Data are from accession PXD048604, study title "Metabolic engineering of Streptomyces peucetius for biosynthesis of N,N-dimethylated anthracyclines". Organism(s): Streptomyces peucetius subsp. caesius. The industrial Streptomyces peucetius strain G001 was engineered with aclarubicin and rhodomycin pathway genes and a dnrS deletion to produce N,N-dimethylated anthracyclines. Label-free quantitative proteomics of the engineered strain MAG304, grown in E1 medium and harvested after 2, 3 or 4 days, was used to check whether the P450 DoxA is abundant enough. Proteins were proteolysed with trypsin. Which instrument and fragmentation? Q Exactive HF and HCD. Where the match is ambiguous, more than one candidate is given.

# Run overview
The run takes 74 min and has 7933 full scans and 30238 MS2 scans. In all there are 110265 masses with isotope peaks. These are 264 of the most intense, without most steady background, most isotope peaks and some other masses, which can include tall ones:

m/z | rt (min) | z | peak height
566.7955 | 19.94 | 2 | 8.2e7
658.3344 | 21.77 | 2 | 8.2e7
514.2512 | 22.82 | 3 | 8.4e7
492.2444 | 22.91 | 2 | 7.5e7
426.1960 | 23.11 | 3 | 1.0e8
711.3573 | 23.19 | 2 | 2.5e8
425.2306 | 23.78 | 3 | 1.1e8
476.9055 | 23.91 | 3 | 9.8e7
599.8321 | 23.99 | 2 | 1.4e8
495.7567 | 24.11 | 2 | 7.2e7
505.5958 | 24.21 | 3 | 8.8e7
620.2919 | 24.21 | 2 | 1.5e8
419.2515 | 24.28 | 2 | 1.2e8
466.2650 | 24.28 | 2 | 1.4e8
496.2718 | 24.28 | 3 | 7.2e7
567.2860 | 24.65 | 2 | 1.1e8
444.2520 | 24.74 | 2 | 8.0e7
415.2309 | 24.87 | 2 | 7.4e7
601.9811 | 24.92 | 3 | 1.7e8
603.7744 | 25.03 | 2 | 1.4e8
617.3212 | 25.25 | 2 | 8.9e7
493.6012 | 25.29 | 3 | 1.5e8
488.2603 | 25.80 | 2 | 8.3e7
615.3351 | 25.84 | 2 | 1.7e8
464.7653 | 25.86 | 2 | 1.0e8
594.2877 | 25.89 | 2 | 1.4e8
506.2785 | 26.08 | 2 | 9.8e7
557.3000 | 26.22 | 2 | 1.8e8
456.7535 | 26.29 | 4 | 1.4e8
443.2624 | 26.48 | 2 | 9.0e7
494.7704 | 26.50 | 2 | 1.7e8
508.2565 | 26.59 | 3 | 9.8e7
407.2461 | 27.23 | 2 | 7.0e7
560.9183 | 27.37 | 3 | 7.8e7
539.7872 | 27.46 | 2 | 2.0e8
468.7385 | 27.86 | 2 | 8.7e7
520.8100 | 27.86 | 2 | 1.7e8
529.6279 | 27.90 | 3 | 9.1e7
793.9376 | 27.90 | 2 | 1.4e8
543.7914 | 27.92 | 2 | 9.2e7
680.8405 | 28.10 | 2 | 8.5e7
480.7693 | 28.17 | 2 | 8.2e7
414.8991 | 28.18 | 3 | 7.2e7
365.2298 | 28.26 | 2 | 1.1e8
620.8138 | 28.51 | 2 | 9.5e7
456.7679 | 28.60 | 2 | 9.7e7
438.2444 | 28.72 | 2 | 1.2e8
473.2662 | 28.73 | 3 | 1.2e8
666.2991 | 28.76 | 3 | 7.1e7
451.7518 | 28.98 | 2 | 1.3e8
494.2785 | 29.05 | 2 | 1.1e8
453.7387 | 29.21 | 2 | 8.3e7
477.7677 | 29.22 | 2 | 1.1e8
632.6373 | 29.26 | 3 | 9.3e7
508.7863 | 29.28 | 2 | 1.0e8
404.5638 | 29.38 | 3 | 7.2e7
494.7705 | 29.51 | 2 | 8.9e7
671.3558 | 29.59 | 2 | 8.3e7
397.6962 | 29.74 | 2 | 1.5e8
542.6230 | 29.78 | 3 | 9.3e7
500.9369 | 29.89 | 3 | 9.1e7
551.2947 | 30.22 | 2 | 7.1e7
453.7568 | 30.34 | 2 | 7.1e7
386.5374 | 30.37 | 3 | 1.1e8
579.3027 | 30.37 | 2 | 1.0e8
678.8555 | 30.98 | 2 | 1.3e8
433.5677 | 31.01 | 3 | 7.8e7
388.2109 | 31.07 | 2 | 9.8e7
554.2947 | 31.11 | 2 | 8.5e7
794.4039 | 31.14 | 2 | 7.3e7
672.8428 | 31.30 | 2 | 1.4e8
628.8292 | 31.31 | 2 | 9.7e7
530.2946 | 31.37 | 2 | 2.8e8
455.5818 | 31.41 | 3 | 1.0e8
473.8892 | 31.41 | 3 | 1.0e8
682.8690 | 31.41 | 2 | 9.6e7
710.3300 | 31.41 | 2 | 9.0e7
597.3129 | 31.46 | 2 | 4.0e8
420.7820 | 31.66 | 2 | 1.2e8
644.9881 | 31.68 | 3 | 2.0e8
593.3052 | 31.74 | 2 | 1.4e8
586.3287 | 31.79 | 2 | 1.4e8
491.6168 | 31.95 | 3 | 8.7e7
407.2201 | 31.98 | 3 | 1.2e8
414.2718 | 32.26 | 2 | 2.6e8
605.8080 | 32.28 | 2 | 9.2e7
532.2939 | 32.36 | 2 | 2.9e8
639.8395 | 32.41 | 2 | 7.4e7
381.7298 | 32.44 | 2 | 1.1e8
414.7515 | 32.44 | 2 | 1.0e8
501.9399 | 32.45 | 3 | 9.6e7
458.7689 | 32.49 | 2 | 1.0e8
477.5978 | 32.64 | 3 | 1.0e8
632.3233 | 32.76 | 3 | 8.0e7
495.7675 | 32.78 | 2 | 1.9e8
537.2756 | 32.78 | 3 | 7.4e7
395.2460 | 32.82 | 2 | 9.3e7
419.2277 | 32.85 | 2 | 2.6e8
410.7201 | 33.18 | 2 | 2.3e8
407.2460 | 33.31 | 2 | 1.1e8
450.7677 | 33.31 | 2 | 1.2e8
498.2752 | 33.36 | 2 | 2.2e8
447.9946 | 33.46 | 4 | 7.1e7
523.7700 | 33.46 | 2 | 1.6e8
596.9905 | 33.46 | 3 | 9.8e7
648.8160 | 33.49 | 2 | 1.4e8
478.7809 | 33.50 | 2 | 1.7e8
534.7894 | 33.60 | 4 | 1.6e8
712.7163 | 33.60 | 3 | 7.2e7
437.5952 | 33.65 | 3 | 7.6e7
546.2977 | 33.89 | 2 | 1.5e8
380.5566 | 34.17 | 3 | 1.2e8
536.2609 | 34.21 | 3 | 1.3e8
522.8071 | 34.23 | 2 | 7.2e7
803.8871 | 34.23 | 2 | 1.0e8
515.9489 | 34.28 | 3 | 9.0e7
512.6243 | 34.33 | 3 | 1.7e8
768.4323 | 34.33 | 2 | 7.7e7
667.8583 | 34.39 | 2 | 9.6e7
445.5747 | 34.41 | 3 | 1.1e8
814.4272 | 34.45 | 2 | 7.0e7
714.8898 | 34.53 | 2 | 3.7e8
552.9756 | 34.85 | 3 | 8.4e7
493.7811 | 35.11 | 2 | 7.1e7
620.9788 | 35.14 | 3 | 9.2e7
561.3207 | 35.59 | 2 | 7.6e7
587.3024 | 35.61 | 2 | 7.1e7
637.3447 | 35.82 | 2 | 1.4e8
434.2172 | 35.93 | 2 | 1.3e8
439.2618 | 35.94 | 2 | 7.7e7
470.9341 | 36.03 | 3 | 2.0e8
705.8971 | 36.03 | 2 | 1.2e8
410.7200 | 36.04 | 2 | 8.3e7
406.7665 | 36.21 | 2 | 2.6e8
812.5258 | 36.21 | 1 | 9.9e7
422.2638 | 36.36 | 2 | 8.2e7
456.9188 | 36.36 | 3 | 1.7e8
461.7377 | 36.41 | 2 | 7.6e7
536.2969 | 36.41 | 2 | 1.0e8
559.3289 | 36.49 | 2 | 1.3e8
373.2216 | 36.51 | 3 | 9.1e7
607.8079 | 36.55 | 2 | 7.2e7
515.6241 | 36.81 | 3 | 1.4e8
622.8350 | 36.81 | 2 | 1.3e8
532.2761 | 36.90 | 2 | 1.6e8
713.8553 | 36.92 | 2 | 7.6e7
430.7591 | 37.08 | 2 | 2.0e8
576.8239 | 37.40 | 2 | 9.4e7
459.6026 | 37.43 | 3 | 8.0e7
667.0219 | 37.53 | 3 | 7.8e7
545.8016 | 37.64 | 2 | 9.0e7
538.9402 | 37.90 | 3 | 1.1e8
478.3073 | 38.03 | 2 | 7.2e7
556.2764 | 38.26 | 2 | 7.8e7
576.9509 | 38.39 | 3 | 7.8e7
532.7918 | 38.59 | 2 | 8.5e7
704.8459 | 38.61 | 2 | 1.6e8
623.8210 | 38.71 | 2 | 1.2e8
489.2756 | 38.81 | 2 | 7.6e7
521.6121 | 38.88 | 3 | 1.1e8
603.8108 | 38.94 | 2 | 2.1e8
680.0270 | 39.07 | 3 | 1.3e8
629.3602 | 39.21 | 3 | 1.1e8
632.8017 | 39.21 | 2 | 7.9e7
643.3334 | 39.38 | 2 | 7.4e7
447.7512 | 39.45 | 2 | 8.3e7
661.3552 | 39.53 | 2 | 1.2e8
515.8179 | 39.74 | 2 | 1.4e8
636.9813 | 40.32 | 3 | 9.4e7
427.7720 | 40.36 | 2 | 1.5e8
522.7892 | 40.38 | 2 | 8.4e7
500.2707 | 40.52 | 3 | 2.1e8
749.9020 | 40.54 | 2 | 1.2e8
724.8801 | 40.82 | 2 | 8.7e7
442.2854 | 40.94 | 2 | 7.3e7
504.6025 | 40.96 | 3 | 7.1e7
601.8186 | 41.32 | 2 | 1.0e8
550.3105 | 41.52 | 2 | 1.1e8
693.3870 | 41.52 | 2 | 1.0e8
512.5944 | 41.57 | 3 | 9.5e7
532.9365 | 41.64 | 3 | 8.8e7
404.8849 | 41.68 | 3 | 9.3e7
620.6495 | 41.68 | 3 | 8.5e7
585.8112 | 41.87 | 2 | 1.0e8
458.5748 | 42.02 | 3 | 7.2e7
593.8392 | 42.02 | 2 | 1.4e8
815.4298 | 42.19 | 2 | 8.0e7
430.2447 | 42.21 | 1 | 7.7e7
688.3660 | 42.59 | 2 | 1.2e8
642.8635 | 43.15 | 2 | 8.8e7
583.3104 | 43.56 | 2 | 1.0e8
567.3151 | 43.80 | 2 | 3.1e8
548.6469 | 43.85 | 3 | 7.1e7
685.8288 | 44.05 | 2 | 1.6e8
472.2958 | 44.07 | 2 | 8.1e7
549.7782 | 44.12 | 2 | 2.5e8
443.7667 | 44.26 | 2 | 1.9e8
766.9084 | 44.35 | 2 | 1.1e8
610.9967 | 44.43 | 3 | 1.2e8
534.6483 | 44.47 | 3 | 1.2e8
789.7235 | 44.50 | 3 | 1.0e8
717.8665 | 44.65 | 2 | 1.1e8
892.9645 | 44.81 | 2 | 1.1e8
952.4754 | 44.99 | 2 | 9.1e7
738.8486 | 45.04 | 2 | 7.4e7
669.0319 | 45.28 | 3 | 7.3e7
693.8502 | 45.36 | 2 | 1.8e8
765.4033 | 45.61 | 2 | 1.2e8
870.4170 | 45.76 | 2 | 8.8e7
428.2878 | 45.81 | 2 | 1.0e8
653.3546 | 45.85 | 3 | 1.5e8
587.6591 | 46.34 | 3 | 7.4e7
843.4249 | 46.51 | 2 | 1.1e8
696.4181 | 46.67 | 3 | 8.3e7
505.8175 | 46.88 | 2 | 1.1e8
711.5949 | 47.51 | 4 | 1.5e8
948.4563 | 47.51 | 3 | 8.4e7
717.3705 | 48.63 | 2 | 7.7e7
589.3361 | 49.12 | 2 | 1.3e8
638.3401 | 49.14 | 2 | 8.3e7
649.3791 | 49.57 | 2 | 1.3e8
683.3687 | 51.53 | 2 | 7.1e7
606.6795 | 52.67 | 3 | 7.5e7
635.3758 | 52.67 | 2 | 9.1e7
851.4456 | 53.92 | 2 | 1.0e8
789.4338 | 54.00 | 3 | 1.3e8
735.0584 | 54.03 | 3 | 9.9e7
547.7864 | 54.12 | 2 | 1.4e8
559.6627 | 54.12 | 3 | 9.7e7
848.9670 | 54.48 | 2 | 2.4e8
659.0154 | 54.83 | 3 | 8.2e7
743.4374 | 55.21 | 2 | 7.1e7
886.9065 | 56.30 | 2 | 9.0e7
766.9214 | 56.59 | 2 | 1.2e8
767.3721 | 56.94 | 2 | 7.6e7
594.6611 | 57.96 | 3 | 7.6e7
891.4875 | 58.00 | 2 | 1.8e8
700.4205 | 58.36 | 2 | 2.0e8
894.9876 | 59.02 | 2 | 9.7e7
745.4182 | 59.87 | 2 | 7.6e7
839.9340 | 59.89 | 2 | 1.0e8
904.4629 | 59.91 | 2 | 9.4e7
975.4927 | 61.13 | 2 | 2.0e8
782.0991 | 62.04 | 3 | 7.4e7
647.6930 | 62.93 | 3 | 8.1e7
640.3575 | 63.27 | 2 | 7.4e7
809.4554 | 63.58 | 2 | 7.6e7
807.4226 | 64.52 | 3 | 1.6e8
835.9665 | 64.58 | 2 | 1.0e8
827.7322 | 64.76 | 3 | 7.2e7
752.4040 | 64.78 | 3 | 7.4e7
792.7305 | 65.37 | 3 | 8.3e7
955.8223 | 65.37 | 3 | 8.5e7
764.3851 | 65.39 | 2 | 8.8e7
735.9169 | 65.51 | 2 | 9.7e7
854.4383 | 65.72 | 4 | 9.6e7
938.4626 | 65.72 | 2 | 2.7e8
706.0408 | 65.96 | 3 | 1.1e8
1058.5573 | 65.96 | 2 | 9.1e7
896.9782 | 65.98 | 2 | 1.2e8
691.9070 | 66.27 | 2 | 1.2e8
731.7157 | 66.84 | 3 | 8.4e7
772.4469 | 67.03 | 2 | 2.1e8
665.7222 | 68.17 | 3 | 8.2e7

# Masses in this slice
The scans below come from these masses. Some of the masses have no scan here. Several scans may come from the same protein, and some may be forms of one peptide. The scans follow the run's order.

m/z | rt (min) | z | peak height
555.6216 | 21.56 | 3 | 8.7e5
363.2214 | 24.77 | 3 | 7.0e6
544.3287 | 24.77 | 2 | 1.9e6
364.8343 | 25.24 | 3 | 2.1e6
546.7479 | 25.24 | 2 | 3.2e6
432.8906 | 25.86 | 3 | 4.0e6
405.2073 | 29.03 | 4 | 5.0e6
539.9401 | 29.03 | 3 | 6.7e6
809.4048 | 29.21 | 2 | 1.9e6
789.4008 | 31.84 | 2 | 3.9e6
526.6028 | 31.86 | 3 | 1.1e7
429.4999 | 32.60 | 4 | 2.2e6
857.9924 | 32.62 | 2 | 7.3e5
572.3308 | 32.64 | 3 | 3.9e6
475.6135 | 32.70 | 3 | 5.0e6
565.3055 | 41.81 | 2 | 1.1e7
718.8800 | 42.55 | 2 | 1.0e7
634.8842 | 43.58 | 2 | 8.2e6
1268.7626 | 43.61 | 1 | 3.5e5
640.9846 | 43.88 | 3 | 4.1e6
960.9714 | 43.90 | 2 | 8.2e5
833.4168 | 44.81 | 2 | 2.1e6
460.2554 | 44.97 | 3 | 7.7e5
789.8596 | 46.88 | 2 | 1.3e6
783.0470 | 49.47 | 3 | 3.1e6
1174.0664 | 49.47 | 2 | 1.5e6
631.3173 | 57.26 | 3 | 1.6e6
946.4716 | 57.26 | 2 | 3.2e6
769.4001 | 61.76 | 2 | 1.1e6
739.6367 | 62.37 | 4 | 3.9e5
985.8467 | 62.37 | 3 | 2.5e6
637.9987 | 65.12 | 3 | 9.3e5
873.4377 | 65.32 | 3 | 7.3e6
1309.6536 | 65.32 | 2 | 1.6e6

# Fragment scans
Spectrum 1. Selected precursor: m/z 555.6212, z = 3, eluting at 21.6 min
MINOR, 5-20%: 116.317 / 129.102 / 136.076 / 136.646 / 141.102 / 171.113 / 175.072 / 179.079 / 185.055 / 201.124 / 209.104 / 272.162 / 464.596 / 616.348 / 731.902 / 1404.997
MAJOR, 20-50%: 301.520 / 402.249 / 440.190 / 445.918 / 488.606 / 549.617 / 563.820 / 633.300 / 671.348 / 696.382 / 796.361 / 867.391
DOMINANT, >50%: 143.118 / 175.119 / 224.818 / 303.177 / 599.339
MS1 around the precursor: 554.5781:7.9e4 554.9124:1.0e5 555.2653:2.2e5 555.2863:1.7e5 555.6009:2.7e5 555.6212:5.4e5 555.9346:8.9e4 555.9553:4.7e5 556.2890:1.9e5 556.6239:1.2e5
What it could be:
1. DSAGHATVVRPGDVQR (99%)
Marked peaks: a2 = 175.072; y1 = 175.119; b2-18 = 185.055; internal TV = 201.124; internal HA = 209.104; internal ATV = 272.162; y2 = 303.177; y3 = 402.249; prec-18^3+ = 549.617; y10^2+ = 563.820; y11^2+ = 599.339; y6 = 671.348; y13^2+ = 696.382; y14^2+ = 731.902

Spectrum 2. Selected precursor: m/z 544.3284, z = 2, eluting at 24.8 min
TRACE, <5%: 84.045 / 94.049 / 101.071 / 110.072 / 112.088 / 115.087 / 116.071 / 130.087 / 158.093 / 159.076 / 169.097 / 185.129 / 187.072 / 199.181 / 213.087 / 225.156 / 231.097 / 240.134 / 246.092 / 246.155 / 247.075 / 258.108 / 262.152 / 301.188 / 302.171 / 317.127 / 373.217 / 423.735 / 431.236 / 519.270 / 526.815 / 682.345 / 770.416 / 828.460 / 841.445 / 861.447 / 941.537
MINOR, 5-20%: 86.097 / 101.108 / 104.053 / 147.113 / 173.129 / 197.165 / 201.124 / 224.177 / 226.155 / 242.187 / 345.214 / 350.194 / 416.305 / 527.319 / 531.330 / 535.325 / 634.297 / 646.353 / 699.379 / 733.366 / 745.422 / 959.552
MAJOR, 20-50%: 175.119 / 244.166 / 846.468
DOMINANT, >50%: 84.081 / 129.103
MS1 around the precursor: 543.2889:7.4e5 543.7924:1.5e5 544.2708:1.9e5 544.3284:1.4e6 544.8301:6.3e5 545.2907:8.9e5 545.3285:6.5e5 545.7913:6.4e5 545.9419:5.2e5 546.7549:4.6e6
What it could be:
1. KLTVDDLKR (99%)
Marked peaks: K-17 immonium = 84.081; L/I immonium = 86.097; a1 = 101.108; R-17 immonium = 112.088; y1-17 = 158.093; y1 = 175.119; b2-18 = 224.177; b2 = 242.187; y6^2+ = 373.217; y7^2+ = 423.735; y4 = 531.330; prec-18^2+ = 535.325; y5 = 646.353; y6 = 745.422; y7-18 = 828.460; y7 = 846.468; y8-18 = 941.537; y8 = 959.552

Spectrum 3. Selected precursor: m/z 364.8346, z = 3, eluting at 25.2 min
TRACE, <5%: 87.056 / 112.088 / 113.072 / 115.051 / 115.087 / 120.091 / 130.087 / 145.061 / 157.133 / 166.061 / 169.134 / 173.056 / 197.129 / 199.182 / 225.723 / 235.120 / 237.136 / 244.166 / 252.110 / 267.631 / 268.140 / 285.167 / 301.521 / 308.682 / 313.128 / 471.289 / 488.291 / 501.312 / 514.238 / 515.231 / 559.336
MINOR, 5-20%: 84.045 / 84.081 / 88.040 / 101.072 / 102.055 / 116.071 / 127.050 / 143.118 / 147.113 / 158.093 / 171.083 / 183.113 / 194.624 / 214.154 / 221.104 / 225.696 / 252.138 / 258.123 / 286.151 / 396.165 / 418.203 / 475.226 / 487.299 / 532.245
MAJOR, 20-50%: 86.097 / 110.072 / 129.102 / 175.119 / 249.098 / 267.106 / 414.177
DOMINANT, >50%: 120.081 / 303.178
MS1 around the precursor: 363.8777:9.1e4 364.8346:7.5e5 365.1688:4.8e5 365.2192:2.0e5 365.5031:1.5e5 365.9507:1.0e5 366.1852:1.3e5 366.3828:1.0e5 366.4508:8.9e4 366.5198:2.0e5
What it could be:
1. EHFFGGDQR (99%)
Marked peaks: E-18 immonium = 84.045; internal GG-28 = 87.056; D immonium = 88.040; Q immonium = 101.072; a1 = 102.055; H immonium = 110.072; R-17 immonium = 112.088; internal GG = 115.051; F immonium = 120.081; internal GD-28 = 145.061; y1-17 = 158.093; internal GD = 173.056; y1 = 175.119; b2-18 = 249.098; b2 = 267.106; y2-18 = 285.167; y2-17 = 286.151; y2 = 303.178; b3-18 = 396.165; b3 = 414.177; y3 = 418.203; y4 = 475.226; y5-18 = 514.238; y5 = 532.245

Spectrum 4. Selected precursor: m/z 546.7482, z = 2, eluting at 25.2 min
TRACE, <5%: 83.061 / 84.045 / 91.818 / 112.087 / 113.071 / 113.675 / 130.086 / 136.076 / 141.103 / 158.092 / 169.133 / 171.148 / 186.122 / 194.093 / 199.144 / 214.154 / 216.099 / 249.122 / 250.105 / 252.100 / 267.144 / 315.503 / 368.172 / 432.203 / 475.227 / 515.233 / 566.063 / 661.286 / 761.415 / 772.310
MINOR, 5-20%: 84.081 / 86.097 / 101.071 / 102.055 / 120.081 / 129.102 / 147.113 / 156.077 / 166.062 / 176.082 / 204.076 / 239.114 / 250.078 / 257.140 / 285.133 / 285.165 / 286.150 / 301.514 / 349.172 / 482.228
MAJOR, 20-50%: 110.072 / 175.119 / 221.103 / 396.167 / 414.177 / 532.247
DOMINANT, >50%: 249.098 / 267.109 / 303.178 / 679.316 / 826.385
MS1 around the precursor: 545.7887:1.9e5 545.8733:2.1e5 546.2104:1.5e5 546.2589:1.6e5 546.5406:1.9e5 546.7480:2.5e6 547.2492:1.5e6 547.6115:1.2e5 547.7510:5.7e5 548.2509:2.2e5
Same neutral mass as scan 3, in a different charge state and at about the same time. Shared peaks include that scan's b2, b3, y1, y2, y4 and y5.
What it could be:
1. EHFFGGDQR (99%)
Marked peaks: E-18 immonium = 84.045; Q immonium = 101.071; a1 = 102.055; H immonium = 110.072; R-17 immonium = 112.087; F immonium = 120.081; y1-17 = 158.092; y1 = 175.119; a2 = 239.114; b2-18 = 249.098; internal HF-28 = 257.140; b2 = 267.109; internal HF = 285.133; y2-18 = 285.165; y2-17 = 286.150; y2 = 303.178; b3-18 = 396.167; b3 = 414.177; internal HFF = 432.203; y4 = 475.227; y8^2+ = 482.228; y5 = 532.247; y6 = 679.316; b7-18 = 772.310; y7 = 826.385

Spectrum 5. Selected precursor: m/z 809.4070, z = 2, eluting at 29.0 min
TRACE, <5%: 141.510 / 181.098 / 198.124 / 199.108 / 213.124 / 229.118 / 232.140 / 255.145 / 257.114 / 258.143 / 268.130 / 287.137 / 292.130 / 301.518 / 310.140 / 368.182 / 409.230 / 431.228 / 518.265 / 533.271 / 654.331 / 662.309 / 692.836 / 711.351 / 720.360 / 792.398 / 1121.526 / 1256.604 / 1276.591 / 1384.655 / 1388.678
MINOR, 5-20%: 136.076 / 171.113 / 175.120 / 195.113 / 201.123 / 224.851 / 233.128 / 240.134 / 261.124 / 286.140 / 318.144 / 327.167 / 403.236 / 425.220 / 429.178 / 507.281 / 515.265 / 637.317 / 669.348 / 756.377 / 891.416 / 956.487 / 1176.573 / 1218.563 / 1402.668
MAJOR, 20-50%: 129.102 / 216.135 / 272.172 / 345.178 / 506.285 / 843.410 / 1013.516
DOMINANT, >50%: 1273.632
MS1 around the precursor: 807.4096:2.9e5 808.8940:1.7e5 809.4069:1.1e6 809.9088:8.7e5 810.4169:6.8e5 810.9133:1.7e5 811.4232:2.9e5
What it could be:
1. SKEPYGLSSYPHPR (99%)
Marked peaks: Y immonium = 136.076; internal GL = 171.113; y1 = 175.120; b2-18 = 198.124; b2-17 = 199.108; internal LS = 201.123; b2 = 216.135; internal PY-28 = 233.128; internal KE-18 = 240.134; y2-17 = 255.145; internal KE = 258.143; internal PY = 261.124; y2 = 272.172; internal PYG = 318.144; b3-18 = 327.167; b3 = 345.178; y3 = 409.230; internal PYGL = 431.228; y4 = 506.285; y11^2+ = 637.317; b6 = 662.309; y5 = 669.348; y12-18^2+ = 692.836; y6 = 756.377; y7 = 843.410; y8 = 956.487; y9 = 1013.516; y10 = 1176.573; y11-17 = 1256.604; y11 = 1273.632; y12-18 = 1384.655; y12 = 1402.668

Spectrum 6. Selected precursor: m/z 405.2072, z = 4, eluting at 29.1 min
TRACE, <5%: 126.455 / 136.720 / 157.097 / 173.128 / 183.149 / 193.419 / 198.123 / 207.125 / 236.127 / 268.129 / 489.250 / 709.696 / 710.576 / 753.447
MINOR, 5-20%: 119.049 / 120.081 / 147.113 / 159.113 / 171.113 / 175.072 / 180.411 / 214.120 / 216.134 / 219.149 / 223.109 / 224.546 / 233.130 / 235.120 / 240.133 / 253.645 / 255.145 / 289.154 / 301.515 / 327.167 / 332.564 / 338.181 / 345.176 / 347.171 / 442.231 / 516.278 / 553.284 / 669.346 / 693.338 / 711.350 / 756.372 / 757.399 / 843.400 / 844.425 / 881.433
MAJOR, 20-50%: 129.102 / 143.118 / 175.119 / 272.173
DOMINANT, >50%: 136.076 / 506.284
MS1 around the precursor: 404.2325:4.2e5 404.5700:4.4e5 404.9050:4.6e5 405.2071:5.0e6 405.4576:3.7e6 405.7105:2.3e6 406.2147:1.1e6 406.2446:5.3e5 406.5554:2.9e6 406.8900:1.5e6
Same neutral mass as scan 5, in a different charge state and at about the same time. Recurring here: scan 5's b2, b3, y1, y2, y4, y5, y6 and y7.
What it could be:
1. SKEPYGLSSYPHPR (99%)
Marked peaks: Y immonium = 136.076; internal GL-28 = 143.118; internal GL = 171.113; internal SS = 175.072; y1 = 175.119; b2-18 = 198.123; internal PH-28 = 207.125; b2 = 216.134; internal PH = 235.120; y4^2+ = 253.645; y2-17 = 255.145; y2 = 272.173; b3-18 = 327.167; b3 = 345.176; b4 = 442.231; y4-17 = 489.250; y4 = 506.284; y5 = 669.346; y12-17^2+ = 693.338; y6 = 756.372; b7-18 = 757.399; y7 = 843.400; b8-18 = 844.425

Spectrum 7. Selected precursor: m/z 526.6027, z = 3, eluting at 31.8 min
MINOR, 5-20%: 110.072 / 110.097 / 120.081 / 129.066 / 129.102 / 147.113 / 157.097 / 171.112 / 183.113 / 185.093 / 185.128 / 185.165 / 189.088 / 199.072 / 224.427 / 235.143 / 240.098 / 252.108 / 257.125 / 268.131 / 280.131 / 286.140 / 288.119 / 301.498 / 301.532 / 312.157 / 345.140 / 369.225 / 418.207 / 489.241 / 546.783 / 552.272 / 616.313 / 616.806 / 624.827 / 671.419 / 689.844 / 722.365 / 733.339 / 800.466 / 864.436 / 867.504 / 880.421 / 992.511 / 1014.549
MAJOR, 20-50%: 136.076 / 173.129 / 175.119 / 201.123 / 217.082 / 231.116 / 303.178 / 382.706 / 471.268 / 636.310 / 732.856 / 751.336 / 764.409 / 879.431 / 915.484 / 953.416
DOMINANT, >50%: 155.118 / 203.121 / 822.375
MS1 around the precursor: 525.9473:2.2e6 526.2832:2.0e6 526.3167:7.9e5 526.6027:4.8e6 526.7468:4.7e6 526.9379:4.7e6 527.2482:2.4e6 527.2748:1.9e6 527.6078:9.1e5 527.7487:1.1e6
What it could be:
1. LSEQQLDGFRQEK (99%)
Marked peaks: F immonium = 120.081; y1-18 = 129.102; y1 = 147.113; a2 = 173.129; b2-18 = 183.113; b2 = 201.123; internal LDG = 286.140; b3-18 = 312.157; internal SEQ = 345.140; y6^2+ = 382.706; y9-17^2+ = 552.272; y10-17^2+ = 616.313; y10^2+ = 624.827; y12^2+ = 732.856; y6 = 764.409; y7 = 879.431; y8 = 992.511

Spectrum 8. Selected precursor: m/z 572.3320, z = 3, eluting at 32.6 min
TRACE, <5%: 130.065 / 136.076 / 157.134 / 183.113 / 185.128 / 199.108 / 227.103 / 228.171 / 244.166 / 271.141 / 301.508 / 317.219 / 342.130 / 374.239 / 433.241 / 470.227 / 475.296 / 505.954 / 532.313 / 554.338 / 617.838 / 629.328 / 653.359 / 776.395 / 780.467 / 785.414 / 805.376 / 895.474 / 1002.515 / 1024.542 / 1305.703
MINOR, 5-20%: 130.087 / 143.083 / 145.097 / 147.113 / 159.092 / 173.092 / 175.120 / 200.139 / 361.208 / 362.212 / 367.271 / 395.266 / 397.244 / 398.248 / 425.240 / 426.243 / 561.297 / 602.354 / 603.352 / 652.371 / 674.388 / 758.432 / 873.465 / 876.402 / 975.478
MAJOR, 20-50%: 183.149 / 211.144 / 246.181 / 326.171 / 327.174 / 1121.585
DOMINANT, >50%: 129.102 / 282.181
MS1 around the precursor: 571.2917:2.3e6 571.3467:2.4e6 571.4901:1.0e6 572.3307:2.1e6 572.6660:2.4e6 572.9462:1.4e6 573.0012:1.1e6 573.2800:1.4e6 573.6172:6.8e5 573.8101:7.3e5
What it could be:
1. AKPLALPEDKTYAAVK (99%)
Marked peaks: y1-18 = 129.102; y1-17 = 130.087; Y immonium = 136.076; y1 = 147.113; b2-17 = 183.113; b2 = 200.139; y2-18 = 228.171; y2 = 246.181; internal PLA = 282.181; y3 = 317.219; internal PED = 342.130; internal PLAL = 395.266; internal PEDK = 470.227; y14^3+ = 505.954; b10^2+ = 532.313; y10^2+ = 561.297; y11^2+ = 617.838; y6 = 652.371; y12^2+ = 653.359; y14^2+ = 758.432; y7 = 780.467; y8 = 895.474; y9 = 1024.542; y10 = 1121.585; y12 = 1305.703

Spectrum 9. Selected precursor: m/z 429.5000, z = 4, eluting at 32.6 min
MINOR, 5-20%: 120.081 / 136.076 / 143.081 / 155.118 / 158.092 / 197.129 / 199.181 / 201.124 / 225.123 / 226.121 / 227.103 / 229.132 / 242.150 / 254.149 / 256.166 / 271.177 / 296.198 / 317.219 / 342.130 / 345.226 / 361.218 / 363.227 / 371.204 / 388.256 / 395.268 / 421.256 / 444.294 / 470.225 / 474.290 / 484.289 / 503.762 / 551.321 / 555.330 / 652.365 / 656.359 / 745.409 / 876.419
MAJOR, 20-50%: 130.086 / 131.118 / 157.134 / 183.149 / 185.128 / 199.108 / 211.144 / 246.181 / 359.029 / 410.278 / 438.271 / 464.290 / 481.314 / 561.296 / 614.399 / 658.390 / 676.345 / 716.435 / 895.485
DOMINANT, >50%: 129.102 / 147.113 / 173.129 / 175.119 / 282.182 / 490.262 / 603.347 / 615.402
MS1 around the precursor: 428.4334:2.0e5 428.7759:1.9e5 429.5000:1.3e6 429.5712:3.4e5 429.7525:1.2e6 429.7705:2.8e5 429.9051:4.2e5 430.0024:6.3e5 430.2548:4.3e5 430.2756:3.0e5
The same neutral mass as scan 8, at another charge and at about the same time. Shared peaks include scan 8's y1, y2, y3, y6, y8 and y10^2+.
What it could be:
1. AKPLALPEDKTYAAVK (99%)
Marked peaks: y1-18 = 129.102; y1-17 = 130.086; Y immonium = 136.076; y1 = 147.113; b4-17^2+ = 197.129; internal AAV = 242.150; y2 = 246.181; internal PLA = 282.182; y3 = 317.219; internal PED = 342.130; y4 = 388.256; internal PLAL = 395.268; b4 = 410.278; b5-17 = 464.290; internal PEDK = 470.225; b5 = 481.314; y9-18^2+ = 503.762; y5 = 551.321; y10^2+ = 561.296; y6 = 652.365; y8 = 895.485
Likely co-fragmented peptide: VRDLAEEDLVK (3+, m/z 429.57): b3 = 371.204; y4 = 474.290; b4 = 484.289; b5 = 555.330

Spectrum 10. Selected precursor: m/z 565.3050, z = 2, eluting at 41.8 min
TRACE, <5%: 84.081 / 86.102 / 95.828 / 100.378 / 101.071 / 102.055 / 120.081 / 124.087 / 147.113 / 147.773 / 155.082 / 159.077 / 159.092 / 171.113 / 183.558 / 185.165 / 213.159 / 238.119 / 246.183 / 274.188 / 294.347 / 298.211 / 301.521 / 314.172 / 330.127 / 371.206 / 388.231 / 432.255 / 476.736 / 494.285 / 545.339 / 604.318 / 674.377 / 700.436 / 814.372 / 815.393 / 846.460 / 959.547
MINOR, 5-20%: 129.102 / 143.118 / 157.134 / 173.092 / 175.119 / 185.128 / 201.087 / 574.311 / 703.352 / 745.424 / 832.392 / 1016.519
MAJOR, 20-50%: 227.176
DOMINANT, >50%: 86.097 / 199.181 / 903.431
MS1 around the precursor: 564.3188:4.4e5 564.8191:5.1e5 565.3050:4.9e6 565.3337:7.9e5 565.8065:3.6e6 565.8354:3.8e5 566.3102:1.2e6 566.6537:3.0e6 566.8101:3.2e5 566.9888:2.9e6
What it could be:
1. ILAEEWNVR (99%)
Marked peaks: L/I immonium = 86.097; E immonium = 102.055; internal LA-28 = 157.134; W immonium = 159.092; internal AE-28 = 173.092; y1 = 175.119; internal LA = 185.128; a2 = 199.181; internal AE = 201.087; b2 = 227.176; y2 = 274.188; b3 = 298.211; internal LAE = 314.172; internal AEE = 330.127; y3-17 = 371.206; y3 = 388.231; y4 = 574.311; y5 = 703.352; y6 = 832.392; y7 = 903.431; y8 = 1016.519

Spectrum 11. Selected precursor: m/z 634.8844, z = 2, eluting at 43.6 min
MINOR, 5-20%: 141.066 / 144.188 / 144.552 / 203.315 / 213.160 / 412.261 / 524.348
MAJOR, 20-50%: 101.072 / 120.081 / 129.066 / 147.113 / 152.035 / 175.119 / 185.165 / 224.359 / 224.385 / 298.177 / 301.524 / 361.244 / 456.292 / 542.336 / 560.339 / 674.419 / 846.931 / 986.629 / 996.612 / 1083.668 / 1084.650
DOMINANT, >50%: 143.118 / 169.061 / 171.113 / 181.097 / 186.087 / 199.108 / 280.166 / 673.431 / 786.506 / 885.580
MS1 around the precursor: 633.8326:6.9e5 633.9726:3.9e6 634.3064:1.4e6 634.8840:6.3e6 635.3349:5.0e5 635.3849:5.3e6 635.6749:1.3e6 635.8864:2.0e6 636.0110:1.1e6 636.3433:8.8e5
What it could be:
1. GQPTVILAQTIK (99%)
Marked peaks: Q immonium = 101.072; y1 = 147.113; b2-17 = 169.061; internal PT-28 = 171.113; internal PT-18 = 181.097; internal VI-28 = 185.165; b2 = 186.087; internal PT = 199.108; internal VI = 213.160; internal PTV-18 = 280.166; internal PTV = 298.177; y3 = 361.244; y10^2+ = 542.336; y5 = 560.339; y6 = 673.431; y7 = 786.506; y8 = 885.580; y9 = 986.629; y10 = 1083.668

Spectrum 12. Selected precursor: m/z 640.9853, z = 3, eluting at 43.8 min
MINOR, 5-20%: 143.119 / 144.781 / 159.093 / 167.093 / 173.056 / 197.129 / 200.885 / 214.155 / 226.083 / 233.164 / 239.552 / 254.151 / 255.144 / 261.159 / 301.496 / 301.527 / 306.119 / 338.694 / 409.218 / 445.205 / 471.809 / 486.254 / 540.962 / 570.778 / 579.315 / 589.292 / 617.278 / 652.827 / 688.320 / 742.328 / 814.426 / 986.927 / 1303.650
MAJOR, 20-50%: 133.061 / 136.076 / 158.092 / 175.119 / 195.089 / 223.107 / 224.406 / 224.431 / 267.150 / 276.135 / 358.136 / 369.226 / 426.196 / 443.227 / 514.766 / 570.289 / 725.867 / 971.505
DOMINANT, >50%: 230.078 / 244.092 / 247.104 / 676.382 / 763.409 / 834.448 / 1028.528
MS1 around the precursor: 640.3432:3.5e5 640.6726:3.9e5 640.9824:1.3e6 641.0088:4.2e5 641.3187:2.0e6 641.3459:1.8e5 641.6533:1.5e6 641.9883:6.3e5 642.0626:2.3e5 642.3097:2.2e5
What it could be:
1. GGDQIFFQGHASPGIYAR (99%)
Marked peaks: Y immonium = 136.076; y1-17 = 158.092; internal GH-28 = 167.093; internal GD = 173.056; y1 = 175.119; internal GH = 195.089; b3 = 230.078; internal IF-28 = 233.164; internal DQ = 244.092; internal IF = 261.159; internal FQ = 276.135; y6^2+ = 338.694; b4 = 358.136; y3 = 409.218; y9^2+ = 486.254; y10^2+ = 514.766; y11-17^2+ = 570.289; y5 = 579.315; y6 = 676.382; y13^2+ = 725.867; y7 = 763.409; y8 = 834.448; y9 = 971.505; y10 = 1028.528; y12 = 1303.650

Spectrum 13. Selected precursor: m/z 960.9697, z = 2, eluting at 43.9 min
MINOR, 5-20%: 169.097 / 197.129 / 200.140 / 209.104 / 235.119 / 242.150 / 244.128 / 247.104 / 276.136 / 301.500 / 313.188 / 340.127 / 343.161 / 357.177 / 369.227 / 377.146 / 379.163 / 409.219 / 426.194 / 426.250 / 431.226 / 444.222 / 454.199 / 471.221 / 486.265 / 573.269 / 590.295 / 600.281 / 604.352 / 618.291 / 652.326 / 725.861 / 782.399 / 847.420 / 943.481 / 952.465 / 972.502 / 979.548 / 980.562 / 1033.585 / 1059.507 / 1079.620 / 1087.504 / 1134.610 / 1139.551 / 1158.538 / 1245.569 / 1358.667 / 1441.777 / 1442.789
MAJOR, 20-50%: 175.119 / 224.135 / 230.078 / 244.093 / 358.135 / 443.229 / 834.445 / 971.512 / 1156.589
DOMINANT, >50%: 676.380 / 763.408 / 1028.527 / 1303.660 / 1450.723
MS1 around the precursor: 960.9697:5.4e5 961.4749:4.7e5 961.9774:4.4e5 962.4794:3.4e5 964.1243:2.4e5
Same neutral mass as scan 12, at another charge and at about the same time. The peaks in common include scan 12's y6, y7, y8, y9, y9^2+, y10, y12 and y13^2+.
What it could be:
1. GGDQIFFQGHASPGIYAR (99%)
Marked peaks: y1 = 175.119; internal HA = 209.104; b3 = 230.078; internal QI = 242.150; internal DQ = 244.093; internal FQ = 276.136; b4-18 = 340.127; internal DQI = 357.177; b4 = 358.135; y3 = 409.219; a5 = 443.229; b5-17 = 454.199; b5 = 471.221; y9^2+ = 486.265; a6 = 590.295; b6-18 = 600.281; b6 = 618.291; y12^2+ = 652.326; y6 = 676.380; y13^2+ = 725.861; y7 = 763.408; y14^2+ = 782.399; y8 = 834.445; prec-17^2+ = 952.465; y9 = 971.512; y10 = 1028.527; a10 = 1059.507; b10 = 1087.504; y11-17 = 1139.551; y11 = 1156.589; b11 = 1158.538; b12 = 1245.569; y12 = 1303.660; y13 = 1450.723

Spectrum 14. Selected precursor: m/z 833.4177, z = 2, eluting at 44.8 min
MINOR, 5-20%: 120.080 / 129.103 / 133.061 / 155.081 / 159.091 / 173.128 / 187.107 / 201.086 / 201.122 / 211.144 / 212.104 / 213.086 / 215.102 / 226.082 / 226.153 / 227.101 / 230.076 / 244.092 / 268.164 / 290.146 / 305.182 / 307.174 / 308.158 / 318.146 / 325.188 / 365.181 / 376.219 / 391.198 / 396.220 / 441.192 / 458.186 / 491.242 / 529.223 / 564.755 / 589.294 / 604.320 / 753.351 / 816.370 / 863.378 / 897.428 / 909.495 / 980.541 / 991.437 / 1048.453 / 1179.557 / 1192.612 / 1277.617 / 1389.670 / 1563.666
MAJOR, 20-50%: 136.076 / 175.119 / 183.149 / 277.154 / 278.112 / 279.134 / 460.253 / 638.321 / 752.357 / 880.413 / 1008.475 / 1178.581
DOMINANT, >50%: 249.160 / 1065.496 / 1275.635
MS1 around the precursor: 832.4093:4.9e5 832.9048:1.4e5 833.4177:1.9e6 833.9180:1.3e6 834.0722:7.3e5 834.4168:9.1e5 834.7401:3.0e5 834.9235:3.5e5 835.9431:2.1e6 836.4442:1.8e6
What it could be:
1. IYNPLGQQYEAVDR (99%)
Marked peaks: Y immonium = 136.076; y1 = 175.119; internal PL-28 = 183.149; internal VD-28 = 187.107; internal EA = 201.086; internal PL = 211.144; internal NP = 212.104; internal VD = 215.102; a2 = 249.160; internal PLG = 268.164; b2 = 277.154; internal YN = 278.112; y2 = 290.146; internal NPL = 325.188; b3 = 391.198; y4 = 460.253; y5 = 589.294; y11^2+ = 638.321; y6 = 752.357; y7 = 880.413; y8 = 1008.475; y9 = 1065.496; y10 = 1178.581; y11 = 1275.635; b11 = 1277.617; y12 = 1389.670

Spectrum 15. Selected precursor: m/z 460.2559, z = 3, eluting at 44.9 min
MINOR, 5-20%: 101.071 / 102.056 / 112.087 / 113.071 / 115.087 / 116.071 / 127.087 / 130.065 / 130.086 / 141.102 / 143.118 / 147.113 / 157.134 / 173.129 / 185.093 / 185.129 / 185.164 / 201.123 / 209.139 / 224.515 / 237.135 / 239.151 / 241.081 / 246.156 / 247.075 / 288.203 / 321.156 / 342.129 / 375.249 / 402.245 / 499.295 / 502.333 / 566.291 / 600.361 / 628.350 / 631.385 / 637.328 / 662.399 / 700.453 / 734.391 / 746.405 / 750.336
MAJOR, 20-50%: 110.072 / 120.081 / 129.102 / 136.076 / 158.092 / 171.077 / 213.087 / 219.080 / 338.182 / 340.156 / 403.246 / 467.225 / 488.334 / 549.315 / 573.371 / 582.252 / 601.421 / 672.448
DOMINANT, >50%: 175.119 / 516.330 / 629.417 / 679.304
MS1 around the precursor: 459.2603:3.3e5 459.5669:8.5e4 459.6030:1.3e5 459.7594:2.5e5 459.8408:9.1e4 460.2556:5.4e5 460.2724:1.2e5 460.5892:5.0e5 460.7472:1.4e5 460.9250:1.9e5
What it could be:
1. RFVLIAPDEYR (99%)
Marked peaks: E immonium = 102.056; R-17 immonium = 112.087; F immonium = 120.081; Y immonium = 136.076; internal IA-28 = 157.134; y1-17 = 158.092; y1 = 175.119; internal PD-28 = 185.093; internal IA = 185.129; internal PD = 213.087; y2-17 = 321.156; y2 = 338.182; y5^2+ = 340.156; internal PDE = 342.129; a3 = 375.249; b3 = 403.246; y3 = 467.225; a4 = 488.334; b4 = 516.330; y4 = 582.252; a5 = 601.421; b5 = 629.417; y5 = 679.304; b6 = 700.453; y6 = 750.336

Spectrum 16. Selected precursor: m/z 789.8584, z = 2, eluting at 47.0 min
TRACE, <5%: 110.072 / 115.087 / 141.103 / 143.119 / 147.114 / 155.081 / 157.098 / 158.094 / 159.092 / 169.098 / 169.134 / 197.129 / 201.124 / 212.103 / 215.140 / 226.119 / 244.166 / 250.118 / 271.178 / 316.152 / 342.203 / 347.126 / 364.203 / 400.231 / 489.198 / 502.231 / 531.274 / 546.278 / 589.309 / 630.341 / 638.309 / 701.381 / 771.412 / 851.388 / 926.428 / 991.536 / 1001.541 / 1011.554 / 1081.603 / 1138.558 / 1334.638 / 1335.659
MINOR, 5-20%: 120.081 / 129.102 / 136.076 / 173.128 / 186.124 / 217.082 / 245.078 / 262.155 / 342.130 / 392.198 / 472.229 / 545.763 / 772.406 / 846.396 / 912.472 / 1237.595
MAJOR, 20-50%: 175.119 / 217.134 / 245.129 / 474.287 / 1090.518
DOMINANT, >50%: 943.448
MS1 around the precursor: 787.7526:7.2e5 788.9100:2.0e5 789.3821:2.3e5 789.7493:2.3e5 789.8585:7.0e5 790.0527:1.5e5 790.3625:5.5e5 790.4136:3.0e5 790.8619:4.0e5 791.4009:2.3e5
What it could be:
1. DEPFFPGNEEIER (99%)
Marked peaks: F immonium = 120.081; internal PG = 155.081; y1-17 = 158.094; y1 = 175.119; a2 = 217.082; internal PF-28 = 217.134; b2 = 245.078; internal PF = 245.129; b3 = 342.130; internal PFF = 392.198; y8^2+ = 472.229; b4 = 489.198; y9^2+ = 545.763; y7 = 846.396; y8-17 = 926.428; y8 = 943.448; y9 = 1090.518; y10 = 1237.595; y11 = 1334.638

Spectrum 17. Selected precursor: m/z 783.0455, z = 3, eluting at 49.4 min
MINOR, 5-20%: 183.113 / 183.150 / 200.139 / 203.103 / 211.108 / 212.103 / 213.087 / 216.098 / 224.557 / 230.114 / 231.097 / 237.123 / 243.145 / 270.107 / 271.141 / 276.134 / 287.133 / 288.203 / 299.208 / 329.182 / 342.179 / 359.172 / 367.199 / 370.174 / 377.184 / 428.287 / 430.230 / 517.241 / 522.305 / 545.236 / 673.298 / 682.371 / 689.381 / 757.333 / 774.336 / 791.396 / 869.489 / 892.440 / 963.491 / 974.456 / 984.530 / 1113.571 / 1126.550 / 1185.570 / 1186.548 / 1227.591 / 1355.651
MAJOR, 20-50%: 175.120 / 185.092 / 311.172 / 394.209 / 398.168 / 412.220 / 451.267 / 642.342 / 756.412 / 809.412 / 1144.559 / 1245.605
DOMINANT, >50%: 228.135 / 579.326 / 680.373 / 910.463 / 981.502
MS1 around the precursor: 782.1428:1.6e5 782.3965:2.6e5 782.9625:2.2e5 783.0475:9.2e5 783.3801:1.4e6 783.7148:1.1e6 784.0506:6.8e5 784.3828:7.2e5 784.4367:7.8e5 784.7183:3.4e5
What it could be:
1. LNTTPDGQFQTYATETGAYIR (99%)
Marked peaks: y1 = 175.120; internal PD-28 = 185.092; a2 = 200.139; internal TT = 203.103; b2-17 = 211.108; internal QT-18 = 212.103; internal PD = 213.087; internal NT = 216.098; b2 = 228.135; internal QT = 230.114; internal TE = 231.097; internal PDG = 270.107; internal QF = 276.134; y2 = 288.203; b3-18 = 311.172; b3 = 329.182; internal FQT-18 = 359.172; internal FQT = 377.184; internal PDGQ = 398.168; b4-18 = 412.220; b4 = 430.230; y3 = 451.267; y4 = 522.305; internal PDGQF = 545.236; y5 = 579.326; internal PDGQFQ = 673.298; y6 = 680.373; y7-18 = 791.396; y7 = 809.412; y8 = 910.463; y9-18 = 963.491; b9 = 974.456; y9 = 981.502; y10-18 = 1126.550; y10 = 1144.559; b11-17 = 1186.548; y11-18 = 1227.591; y11 = 1245.605; y12-18 = 1355.651

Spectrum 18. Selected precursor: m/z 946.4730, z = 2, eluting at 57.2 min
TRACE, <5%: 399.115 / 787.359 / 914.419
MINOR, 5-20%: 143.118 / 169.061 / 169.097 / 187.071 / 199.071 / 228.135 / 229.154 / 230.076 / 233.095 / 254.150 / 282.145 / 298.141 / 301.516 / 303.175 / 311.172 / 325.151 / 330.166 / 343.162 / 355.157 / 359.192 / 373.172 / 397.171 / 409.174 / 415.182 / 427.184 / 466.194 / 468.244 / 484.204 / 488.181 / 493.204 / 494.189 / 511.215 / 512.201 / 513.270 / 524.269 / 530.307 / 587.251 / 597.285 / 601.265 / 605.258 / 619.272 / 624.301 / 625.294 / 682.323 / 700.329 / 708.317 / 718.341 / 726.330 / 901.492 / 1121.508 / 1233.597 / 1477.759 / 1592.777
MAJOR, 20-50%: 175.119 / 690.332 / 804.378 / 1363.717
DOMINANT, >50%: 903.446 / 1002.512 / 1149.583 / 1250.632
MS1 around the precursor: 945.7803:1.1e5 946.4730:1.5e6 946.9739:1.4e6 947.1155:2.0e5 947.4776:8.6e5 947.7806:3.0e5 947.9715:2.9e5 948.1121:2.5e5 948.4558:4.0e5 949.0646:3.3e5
What it could be:
1. EGLDNLTFVVNC[+57.0215]NLQR (99%)
Marked peaks: b2-18 = 169.061; y1 = 175.119; b2 = 187.071; internal NL = 228.135; internal DN = 230.076; b3-18 = 282.145; y2 = 303.175; internal LDN = 343.162; b4-18 = 397.171; b4 = 415.182; b5-18 = 511.215; b5-17 = 512.201; y4 = 530.307; b6-18 = 624.301; y5 = 690.332; b7-17 = 726.330; y6 = 804.378; y7 = 903.446; y8 = 1002.512; y9 = 1149.583; y10-17 = 1233.597; y10 = 1250.632; y11 = 1363.717; y12 = 1477.759; y13 = 1592.777

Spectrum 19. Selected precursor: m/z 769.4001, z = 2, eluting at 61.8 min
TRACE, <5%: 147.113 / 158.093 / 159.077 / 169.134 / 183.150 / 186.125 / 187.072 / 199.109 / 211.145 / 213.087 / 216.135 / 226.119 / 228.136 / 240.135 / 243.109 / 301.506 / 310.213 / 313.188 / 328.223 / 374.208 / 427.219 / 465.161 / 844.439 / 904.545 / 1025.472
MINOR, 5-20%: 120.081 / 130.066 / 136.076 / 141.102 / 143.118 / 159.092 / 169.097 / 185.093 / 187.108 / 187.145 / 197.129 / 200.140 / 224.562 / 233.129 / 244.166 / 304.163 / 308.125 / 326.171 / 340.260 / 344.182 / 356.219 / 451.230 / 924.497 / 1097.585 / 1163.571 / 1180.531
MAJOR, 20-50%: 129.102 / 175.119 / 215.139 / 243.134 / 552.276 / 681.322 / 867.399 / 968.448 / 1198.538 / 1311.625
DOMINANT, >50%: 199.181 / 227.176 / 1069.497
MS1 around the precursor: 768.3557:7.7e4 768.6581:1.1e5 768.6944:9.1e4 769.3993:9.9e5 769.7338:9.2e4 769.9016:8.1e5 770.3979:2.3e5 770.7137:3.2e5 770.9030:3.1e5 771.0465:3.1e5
What it could be:
1. LLLETTWETFER (99%)
Marked peaks: F immonium = 120.081; y1-17 = 158.093; W immonium = 159.092; y1 = 175.119; a2 = 199.181; internal LE-28 = 215.139; b2 = 227.176; internal LE = 243.134; y2 = 304.163; internal LET-18 = 326.171; b3 = 340.260; internal LET = 344.182; internal LLE = 356.219; y3 = 451.230; y4 = 552.276; y5 = 681.322; y6 = 867.399; y7 = 968.448; y8 = 1069.497; y9-18 = 1180.531; y9 = 1198.538; y10 = 1311.625

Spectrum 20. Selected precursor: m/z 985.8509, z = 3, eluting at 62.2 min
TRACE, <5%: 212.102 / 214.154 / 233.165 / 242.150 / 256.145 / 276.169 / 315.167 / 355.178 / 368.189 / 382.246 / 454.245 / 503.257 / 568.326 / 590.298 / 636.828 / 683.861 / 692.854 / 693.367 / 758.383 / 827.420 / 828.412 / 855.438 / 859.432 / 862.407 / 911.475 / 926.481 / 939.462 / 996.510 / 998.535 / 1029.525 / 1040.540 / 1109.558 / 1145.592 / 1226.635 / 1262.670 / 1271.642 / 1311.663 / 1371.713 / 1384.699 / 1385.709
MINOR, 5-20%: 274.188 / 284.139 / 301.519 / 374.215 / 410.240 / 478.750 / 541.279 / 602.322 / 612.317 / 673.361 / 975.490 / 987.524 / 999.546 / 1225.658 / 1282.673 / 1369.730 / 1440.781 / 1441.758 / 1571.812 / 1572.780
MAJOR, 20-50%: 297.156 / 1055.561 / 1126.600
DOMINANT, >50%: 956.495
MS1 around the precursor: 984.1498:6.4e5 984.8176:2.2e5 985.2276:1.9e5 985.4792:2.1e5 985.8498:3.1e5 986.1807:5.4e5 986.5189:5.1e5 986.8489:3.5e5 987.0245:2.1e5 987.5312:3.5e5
What it could be:
1. FKQGEQGSIPAQIMASGVAVPWAVEAQR (90%)
Marked peaks: internal QI-28 = 214.154; internal QI = 242.150; internal PW-28 = 256.145; b2 = 276.169; internal PW = 284.139; internal PAQ = 297.156; internal ASGV = 315.167; internal PWA = 355.178; y3 = 374.215; internal IPAQ = 410.240; internal AVPW = 454.245; y8^2+ = 478.750; y4 = 503.257; internal PAQIM = 541.279; b5 = 590.298; y5 = 602.322; internal PAQIMA = 612.317; y6 = 673.361; b13-18^2+ = 683.861; b13^2+ = 692.854; b14^2+ = 758.383; b16-18^2+ = 828.412; y7 = 859.432; b8 = 862.407; y8-17 = 939.462; y8 = 956.495; b9 = 975.490; b21-17^2+ = 1040.540; y9 = 1055.561; y10-17 = 1109.558; y10 = 1126.600; y11 = 1225.658; b12 = 1271.642; y12 = 1282.673; y13 = 1369.730; b13 = 1384.699; b13 M+1 = 1385.709; y14 = 1440.781; y15 = 1571.812

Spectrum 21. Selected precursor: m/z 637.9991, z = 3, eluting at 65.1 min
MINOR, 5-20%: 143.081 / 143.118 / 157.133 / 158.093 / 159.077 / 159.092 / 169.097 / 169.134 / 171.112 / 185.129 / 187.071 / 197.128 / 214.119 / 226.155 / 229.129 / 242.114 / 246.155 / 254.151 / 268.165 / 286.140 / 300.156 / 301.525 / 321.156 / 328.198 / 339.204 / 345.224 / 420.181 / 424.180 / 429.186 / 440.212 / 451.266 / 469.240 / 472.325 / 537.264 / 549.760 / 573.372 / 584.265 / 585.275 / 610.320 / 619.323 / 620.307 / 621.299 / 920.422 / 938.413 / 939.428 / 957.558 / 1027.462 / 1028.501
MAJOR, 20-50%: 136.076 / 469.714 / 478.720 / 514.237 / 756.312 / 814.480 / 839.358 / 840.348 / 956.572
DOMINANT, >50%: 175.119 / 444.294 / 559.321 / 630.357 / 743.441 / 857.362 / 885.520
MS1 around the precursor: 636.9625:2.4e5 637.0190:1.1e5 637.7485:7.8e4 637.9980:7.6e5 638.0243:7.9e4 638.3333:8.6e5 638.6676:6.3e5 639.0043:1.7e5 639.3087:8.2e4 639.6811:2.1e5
What it could be: unidentified

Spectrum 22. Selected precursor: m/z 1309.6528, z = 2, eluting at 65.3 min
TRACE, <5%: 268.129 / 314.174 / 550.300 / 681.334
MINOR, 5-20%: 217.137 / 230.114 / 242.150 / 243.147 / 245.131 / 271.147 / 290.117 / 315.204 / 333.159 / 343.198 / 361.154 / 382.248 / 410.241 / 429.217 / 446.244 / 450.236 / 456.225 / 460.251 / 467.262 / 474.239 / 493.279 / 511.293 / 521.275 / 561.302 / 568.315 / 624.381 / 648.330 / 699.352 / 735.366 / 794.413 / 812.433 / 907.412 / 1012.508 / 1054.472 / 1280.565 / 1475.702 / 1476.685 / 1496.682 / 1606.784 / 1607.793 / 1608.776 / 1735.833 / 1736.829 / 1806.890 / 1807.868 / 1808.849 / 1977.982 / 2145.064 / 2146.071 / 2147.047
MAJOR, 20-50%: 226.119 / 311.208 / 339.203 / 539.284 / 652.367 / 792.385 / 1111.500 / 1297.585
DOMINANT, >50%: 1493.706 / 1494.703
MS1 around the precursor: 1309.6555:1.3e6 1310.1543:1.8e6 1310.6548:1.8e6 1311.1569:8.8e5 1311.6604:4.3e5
What it could be:
1. IMTGAPAGLAELPVWGFDGSSTNQAK (99%)
Marked peaks: a2 = 217.137; internal GAP = 226.119; internal TGA = 230.114; internal AGL = 242.150; b2 = 245.131; internal MTG = 290.117; internal LAE = 314.174; internal PAGL = 339.203; internal MTGA = 361.154; internal PAGLA = 410.241; a5 = 446.244; b5-18 = 456.225; y4 = 460.251; b5 = 474.239; internal PAGLAE = 539.284; y5 = 561.302; y6 = 648.330; b8-18 = 681.334; b8 = 699.352; y7 = 735.366; y8 = 792.385; b9-18 = 794.413; b9 = 812.433; y9 = 907.412; b11 = 1012.508; y10 = 1054.472; y11 = 1111.500; y12-17 = 1280.565; y12 = 1297.585; y14-18 = 1475.702; y14-17 = 1476.685; y14 = 1493.706; y14 M+1 = 1494.703; y15 = 1606.784; y15 M+1 = 1607.793; y16 = 1735.833; y16 M+1 = 1736.829; y17 = 1806.890; y21 = 2145.064; y21 M+1 = 2146.071

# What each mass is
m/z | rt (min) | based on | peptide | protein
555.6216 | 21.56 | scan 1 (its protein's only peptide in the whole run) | DSAGHATVVRPGDVQR | Pirin family protein (A0ABY6I858) (rests on one peptide)
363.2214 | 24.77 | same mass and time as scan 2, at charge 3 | KLTVDDLKR | aceE
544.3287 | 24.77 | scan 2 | KLTVDDLKR | aceE
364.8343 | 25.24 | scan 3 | EHFFGGDQR | aceE
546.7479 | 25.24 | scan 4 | EHFFGGDQR | aceE
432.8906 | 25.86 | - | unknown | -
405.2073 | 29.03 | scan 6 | SKEPYGLSSYPHPR | aceE
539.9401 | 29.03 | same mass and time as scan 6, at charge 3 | SKEPYGLSSYPHPR | aceE
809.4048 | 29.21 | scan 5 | SKEPYGLSSYPHPR | aceE
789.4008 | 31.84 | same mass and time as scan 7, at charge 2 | LSEQQLDGFRQEK | aceE
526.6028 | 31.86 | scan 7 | LSEQQLDGFRQEK | aceE
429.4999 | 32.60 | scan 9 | AKPLALPEDKTYAAVK | aceE
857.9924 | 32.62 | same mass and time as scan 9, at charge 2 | AKPLALPEDKTYAAVK | aceE
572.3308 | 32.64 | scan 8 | AKPLALPEDKTYAAVK | aceE
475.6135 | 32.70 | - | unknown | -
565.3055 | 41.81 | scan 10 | ILAEEWNVR | aceE
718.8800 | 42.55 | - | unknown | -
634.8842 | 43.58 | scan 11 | GQPTVILAQTIK | aceE
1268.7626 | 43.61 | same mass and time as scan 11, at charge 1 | GQPTVILAQTIK | aceE
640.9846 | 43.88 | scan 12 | GGDQIFFQGHASPGIYAR | aceE
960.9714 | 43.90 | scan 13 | GGDQIFFQGHASPGIYAR | aceE
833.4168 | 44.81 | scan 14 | IYNPLGQQYEAVDR | aceE
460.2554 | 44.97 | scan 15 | RFVLIAPDEYR | aceE
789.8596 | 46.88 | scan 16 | DEPFFPGNEEIER | aceE
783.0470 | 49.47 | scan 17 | LNTTPDGQFQTYATETGAYIR | aceE
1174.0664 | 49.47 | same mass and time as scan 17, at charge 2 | LNTTPDGQFQTYATETGAYIR | aceE
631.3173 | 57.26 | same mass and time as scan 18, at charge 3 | EGLDNLTFVVNC[+57.0215]NLQR | aceE
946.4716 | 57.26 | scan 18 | EGLDNLTFVVNC[+57.0215]NLQR | aceE
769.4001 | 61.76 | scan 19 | LLLETTWETFER | -
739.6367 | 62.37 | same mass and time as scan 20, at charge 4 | FKQGEQGSIPAQIMASGVAVPWAVEAQR | aceE
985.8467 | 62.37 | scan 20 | FKQGEQGSIPAQIMASGVAVPWAVEAQR | aceE
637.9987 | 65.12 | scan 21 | unknown | -
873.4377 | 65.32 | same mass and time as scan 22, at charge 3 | IMTGAPAGLAELPVWGFDGSSTNQAK | -
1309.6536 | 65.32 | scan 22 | IMTGAPAGLAELPVWGFDGSSTNQAK | -

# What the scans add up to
- Scans 2, 3, 4, 5, 6, 7, 8, 9, 10, 11, 12, 13, 14, 15, 16, 17, 18 and 20: 14 peptides of Pyruvate dehydrogenase E1 component (aceE, A0ABY6I4J5). These scans cover residues 80-92, 146-163, 170-196, 263-278, 329-358, 396-407, 426-434, 486-501, 531-541, 554-567 and 734-770 of its 910 residues.